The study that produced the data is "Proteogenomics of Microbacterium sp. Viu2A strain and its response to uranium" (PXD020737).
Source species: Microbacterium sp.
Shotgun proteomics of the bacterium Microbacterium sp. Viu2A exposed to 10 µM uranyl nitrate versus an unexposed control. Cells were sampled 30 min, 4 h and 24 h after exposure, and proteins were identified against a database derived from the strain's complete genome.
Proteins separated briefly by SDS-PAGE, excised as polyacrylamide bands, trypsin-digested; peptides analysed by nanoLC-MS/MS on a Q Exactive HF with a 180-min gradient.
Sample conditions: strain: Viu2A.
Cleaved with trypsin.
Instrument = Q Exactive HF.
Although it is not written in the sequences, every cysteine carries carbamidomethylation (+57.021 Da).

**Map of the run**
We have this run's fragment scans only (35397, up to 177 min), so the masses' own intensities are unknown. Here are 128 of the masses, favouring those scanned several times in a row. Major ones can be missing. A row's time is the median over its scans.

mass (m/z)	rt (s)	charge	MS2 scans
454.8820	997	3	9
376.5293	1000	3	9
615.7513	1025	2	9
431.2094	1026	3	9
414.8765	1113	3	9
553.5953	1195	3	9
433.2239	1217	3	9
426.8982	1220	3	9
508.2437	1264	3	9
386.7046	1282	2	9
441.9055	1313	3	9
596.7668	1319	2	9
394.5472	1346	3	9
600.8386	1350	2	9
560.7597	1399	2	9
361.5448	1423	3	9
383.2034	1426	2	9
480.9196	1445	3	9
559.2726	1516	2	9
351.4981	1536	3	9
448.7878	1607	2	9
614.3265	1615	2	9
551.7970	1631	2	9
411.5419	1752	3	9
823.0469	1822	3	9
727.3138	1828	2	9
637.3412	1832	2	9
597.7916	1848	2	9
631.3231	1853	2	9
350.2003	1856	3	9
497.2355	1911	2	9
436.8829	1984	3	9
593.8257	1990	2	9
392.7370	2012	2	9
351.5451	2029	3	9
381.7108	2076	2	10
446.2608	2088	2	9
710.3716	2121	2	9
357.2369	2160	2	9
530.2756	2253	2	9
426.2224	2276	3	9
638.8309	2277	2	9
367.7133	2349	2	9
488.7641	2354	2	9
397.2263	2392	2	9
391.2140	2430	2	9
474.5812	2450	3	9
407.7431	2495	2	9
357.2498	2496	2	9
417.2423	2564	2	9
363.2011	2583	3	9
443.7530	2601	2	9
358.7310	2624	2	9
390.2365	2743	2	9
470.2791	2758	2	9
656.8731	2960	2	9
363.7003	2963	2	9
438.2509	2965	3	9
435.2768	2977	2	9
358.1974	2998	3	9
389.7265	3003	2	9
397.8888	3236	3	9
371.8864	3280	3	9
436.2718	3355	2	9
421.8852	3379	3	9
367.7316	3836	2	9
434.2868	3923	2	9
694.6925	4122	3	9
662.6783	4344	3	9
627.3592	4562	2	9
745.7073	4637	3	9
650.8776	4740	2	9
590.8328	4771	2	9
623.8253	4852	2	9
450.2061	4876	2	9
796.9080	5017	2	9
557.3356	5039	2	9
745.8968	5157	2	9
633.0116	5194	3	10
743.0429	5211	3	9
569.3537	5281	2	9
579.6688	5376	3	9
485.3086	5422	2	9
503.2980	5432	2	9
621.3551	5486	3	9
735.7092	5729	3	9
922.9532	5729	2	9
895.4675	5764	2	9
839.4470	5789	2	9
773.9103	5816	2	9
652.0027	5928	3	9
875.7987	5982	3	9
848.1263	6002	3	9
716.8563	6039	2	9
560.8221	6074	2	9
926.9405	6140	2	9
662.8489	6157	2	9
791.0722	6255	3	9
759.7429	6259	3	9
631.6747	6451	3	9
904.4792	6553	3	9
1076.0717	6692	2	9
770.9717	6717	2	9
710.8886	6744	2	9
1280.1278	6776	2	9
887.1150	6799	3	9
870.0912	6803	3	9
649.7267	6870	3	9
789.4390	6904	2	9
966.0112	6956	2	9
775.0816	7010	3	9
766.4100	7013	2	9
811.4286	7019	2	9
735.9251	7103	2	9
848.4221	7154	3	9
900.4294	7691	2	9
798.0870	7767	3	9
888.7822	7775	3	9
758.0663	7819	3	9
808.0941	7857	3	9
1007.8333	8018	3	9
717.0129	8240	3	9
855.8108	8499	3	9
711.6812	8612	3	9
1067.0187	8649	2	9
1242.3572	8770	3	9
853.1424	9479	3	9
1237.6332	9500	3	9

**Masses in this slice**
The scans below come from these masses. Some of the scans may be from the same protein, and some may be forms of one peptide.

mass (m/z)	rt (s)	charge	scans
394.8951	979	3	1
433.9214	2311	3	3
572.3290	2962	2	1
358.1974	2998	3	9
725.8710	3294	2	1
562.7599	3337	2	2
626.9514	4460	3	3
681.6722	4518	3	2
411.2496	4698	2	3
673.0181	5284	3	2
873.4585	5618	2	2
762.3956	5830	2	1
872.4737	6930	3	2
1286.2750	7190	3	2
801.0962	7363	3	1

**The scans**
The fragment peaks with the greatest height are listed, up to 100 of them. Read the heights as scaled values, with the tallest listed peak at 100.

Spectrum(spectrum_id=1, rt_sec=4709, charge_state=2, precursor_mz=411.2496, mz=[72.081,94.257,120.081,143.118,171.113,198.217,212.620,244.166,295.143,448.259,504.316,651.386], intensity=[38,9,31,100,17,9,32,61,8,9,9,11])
Candidates, best first:
1) AVFFLPK (firm)
Fragment annotation: 72.081 imm V, 120.081 imm F, 143.118 a2, 171.113 b2, 244.166 y2, 295.143 internal FF, 504.316 y4, 651.386 y5

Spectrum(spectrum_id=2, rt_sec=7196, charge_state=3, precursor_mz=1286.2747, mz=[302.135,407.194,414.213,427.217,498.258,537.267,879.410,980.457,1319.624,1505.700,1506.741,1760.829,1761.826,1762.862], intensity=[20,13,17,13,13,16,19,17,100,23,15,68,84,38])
Candidates, best first:
1) TLTEAGPLYTGLAQGDVDMYPSAWPELTHATYMEK (tentative)
Fragment annotation: 302.135 internal TEA, 407.194 y3, 427.217 b4-H2O, 498.258 b5-H2O, 879.410 y7, 980.457 y8, 1319.624 y11, 1505.700 y12, 1760.829 y15, 1761.826 y15 M+1

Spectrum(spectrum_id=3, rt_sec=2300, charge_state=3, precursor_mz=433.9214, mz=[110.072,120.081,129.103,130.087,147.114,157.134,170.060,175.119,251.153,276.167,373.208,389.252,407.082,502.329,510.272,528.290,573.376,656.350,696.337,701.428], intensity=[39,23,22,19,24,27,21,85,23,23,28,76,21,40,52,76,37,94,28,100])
Candidates, best first:
1) RAVNSAGAALLTR (firm)
Fragment annotation: 175.119 y1, 276.167 y2, 389.252 y3, 502.329 y4, 510.272 b5-H2O, 528.290 b5, 573.376 y5, 656.350 b7, 701.428 y7

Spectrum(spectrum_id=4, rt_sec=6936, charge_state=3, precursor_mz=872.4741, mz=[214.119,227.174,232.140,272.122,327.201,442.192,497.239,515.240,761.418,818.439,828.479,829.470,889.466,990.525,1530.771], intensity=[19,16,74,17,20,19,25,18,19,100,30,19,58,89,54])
Candidates, best first:
1) STTATAIVNLLPGTGEVTAGSITLDGR (tentative)
Fragment annotation: 214.119 internal VN, 227.174 internal LL, 232.140 y2, 272.122 b3-H2O, 327.201 internal IVN, 442.192 internal PGTGE, 515.240 b6-H2O, 761.418 y7, 818.439 y8, 889.466 y9, 990.525 y10, 1530.771 y16

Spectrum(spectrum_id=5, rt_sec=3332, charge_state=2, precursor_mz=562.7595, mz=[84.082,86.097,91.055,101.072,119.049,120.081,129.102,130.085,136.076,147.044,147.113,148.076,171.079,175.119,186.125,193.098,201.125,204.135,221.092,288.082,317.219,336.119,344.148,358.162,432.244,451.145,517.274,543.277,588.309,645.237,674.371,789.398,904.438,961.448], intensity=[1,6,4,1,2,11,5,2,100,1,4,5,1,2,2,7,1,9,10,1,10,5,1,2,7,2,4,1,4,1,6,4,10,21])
Candidates, best first:
1) YGDDIEDLGK (firm)
Fragment annotation: 84.082 imm K-NH3, 86.097 imm L/I, 129.102 y1-H2O, 130.085 y1-NH3, 136.076 imm Y, 147.113 y1, 186.125 y2-H2O, 193.098 a2, 204.135 y2, 221.092 b2, 288.082 internal GDD, 317.219 y3, 336.119 b3, 344.148 internal DDI, 358.162 internal DIE, 432.244 y4, 451.145 b4, 543.277 y5-H2O, 674.371 y6, 789.398 y7, 961.448 y9

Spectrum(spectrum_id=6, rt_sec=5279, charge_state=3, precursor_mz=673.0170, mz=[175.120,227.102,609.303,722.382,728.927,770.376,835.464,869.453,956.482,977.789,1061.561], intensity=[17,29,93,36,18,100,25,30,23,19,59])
Candidates, best first:
1) DRAAVAEGVSPELLAEYAR (good)
Fragment annotation: 175.120 y1, 227.102 internal PE, 609.303 y5, 722.382 y6, 770.376 b8, 835.464 y7, 869.453 b9, 956.482 b10, 1061.561 y9

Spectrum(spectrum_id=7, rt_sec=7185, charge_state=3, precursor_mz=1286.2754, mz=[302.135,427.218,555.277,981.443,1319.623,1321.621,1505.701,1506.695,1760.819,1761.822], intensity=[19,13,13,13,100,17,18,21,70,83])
Candidates, best first:
1) TLTEAGPLYTGLAQGDVDMYPSAWPELTHATYMEK (tentative)
Fragment annotation: 302.135 internal TEA, 427.218 b4-H2O, 555.277 b6-H2O, 1319.623 y11, 1505.701 y12, 1506.695 y12 M+1, 1760.819 y15, 1761.822 y15 M+1

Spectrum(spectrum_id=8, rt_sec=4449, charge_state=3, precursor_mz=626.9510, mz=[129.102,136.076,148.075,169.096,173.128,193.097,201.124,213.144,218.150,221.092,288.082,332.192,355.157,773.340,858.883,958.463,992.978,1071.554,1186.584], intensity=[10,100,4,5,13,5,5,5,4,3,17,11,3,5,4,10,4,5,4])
Relative to scan 5, the neutral mass is about 754.33 Da heavier. The peaks in common include that scan's b2. Shifted by that mass: that scan's y2 to 958.463 (y8 here), y3 to 1071.554 (y9 here), y4 to 1186.584 (y10 here).
Candidates, best first:
1) YGDDIEDLGKYYDNAK (good)
Fragment annotation: 129.102 y1-H2O, 136.076 imm Y, 193.097 a2, 201.124 y2-NH3, 218.150 y2, 221.092 b2, 288.082 internal GDD, 332.192 y3, 773.340 y6, 958.463 y8, 1071.554 y9, 1186.584 y10

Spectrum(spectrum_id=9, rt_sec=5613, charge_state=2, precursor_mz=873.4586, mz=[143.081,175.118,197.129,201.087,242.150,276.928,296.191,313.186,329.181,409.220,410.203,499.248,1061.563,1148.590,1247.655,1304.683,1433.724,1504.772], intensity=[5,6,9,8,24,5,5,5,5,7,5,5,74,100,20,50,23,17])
Relative to scan 6, the neutral mass is about 271.13 Da lighter. The peaks in common include that scan's y1 and y9. Moved by the same mass: that scan's b8 to 499.248 (b6 here).
Candidates, best first:
1) AAVAEGVSPELLAEYAR (firm)
Fragment annotation: 143.081 b2, 175.118 y1, 201.087 internal AE, 242.150 b3, 313.186 b4, 409.220 y3, 499.248 b6, 1061.563 y9, 1148.590 y10, 1247.655 y11, 1304.683 y12, 1433.724 y13, 1504.772 y14

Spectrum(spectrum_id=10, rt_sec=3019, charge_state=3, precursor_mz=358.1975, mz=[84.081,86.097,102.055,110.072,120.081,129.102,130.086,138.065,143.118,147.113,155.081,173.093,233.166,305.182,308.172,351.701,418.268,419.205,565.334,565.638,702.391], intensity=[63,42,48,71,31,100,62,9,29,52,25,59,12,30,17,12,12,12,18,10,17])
Candidates, best first:
1) AEGLHFLGTK (firm)
Fragment annotation: 84.081 imm K-NH3, 86.097 imm L/I, 102.055 imm E, 110.072 imm H, 120.081 imm F, 129.102 y1-H2O, 130.086 y1-NH3, 147.113 y1, 173.093 a2, 305.182 y3, 308.172 internal GLH, 351.701 y6++, 418.268 y4, 565.334 y5, 702.391 y6

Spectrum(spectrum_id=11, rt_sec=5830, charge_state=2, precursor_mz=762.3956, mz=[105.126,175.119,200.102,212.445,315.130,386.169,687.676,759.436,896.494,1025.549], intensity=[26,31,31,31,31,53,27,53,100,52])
Candidates, best first:
1) DAQALEHELASLAR (good)
Fragment annotation: 175.119 y1, 200.102 internal AQ, 315.130 b3, 386.169 b4, 759.436 y7, 896.494 y8, 1025.549 y9

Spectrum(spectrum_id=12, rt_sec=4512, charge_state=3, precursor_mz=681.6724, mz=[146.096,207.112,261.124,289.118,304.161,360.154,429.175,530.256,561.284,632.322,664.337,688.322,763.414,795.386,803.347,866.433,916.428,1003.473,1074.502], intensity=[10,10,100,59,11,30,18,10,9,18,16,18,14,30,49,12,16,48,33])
Candidates, best first:
1) ALDGHAVVLDDAAYADAVEK (good)
Fragment annotation: 561.284 y5, 632.322 y6, 664.337 b7, 763.414 b8, 795.386 y7, 866.433 y8

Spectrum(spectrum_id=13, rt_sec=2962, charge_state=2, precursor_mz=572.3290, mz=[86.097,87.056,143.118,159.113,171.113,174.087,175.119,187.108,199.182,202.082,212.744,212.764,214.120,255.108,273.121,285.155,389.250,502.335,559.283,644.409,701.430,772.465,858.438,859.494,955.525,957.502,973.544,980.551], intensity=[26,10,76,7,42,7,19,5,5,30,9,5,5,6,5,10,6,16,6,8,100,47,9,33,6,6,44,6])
Relative to scan 3, this peptide measures about 156.10 Da lighter. The peaks in common include that scan's y1, y3, y4 and y7.
Candidates, best first:
1) AVNSAGAALLTR (firm)
Fragment annotation: 86.097 imm L/I, 87.056 imm N, 143.118 a2, 171.113 b2, 174.087 internal NS-CO, 175.119 y1, 202.082 internal NS, 214.120 internal VN, 255.108 internal NSA-H2O, 273.121 internal NSA, 285.155 b3, 389.250 y3, 502.335 y4, 644.409 y6, 701.430 y7, 772.465 y8, 859.494 y9, 955.525 y10-H2O, 973.544 y10

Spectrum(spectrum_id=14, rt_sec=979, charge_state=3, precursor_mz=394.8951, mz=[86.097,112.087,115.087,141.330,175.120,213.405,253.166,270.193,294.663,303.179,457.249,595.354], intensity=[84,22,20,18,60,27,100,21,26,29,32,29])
Candidates, best first:
1) RLPAQLSGGQR (good)
Fragment annotation: 86.097 imm L/I, 112.087 imm R-NH3, 175.120 y1, 253.166 b2-NH3, 270.193 b2, 303.179 y2, 457.249 y9++

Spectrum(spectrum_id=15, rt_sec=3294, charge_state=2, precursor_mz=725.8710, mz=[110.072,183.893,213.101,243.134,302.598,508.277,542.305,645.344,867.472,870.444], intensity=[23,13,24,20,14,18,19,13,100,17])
Candidates, best first:
1) [Gln->pyro-Glu]-QILENPQHPYTK (good)
Fragment annotation: 110.072 imm H, 508.277 y4, 645.344 y5, 870.444 y7

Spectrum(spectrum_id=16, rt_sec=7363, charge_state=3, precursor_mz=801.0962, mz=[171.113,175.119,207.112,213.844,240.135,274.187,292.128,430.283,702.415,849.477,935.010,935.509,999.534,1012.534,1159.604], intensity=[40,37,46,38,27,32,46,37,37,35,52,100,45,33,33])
Candidates, best first:
1) GLSFGAPTEGEVELATLIADRVR (tentative)
Fragment annotation: 171.113 b2, 175.119 y1, 240.135 b3-H2O, 274.187 y2, 292.128 internal SFG, 430.283 y3, 935.010 y17++, 935.509 y17++ M+1

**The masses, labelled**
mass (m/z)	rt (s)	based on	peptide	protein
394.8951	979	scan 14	RLPAQLSGGQR	a variant or close relative of ABC transporter ATP-binding protein (A0ACD4B2I8)
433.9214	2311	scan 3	RAVNSAGAALLTR	C4-type zinc ribbon domain-containing protein (A0ACD4BBL3)
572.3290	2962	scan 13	AVNSAGAALLTR	C4-type zinc ribbon domain-containing protein (A0ACD4BBL3)
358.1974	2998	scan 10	AEGLHFLGTK	Glycine betaine ABC transporter substrate-binding protein (A0AAD3WZC9)
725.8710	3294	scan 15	[Gln->pyro-Glu]-QILENPQHPYTK	ABC transporter ATP-binding protein (A0ACD4B2I8)
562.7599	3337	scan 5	YGDDIEDLGK	Glycine betaine ABC transporter substrate-binding protein (A0AAD3WZC9)
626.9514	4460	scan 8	YGDDIEDLGKYYDNAK	Glycine betaine ABC transporter substrate-binding protein (A0AAD3WZC9)
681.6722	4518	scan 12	ALDGHAVVLDDAAYADAVEK	zapE
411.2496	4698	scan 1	AVFFLPK	ABC transporter permease (A0AAJ5VD76)
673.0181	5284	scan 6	DRAAVAEGVSPELLAEYAR	C4-type zinc ribbon domain-containing protein (A0ACD4BBL3)
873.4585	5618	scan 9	AAVAEGVSPELLAEYAR	C4-type zinc ribbon domain-containing protein (A0ACD4BBL3)
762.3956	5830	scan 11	DAQALEHELASLAR	C4-type zinc ribbon domain-containing protein (A0ACD4BBL3)
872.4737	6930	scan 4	STTATAIVNLLPGTGEVTAGSITLDGR (uncertain)	ABC transporter ATP-binding protein (A0ACD4B2I8), if the peptide is right
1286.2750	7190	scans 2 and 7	TLTEAGPLYTGLAQGDVDMYPSAWPELTHATYMEK (uncertain)	Glycine betaine ABC transporter substrate-binding protein (A0AAD3WZC9), if the peptide is right
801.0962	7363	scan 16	GLSFGAPTEGEVELATLIADRVR (uncertain)	hemL, if the peptide is right

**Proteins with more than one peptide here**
- Scans 3, 6, 9, 11 and 13: 5 peptides of C4-type zinc ribbon domain-containing protein (NMQ05_08280, A0ACD4BBL3, Microbacterium maritypicum). These scans cover residues 94-107 and 168-199 of its 244 residues.
- Scans 5, 8 and 10: 3 peptides of Glycine betaine ABC transporter substrate-binding protein (F6W70_16165, A0AAD3WZC9, Microbacterium maritypicum). These scans cover residues 110-125 and 232-241 of its 301 residues. Scans 2 and 7 may belong here too.
- Scans 14 and 15: 2 peptides of ABC transporter ATP-binding protein (NMQ05_11845, A0ACD4B2I8, Microbacterium maritypicum) or of its close relatives. Scan 4 may belong here too.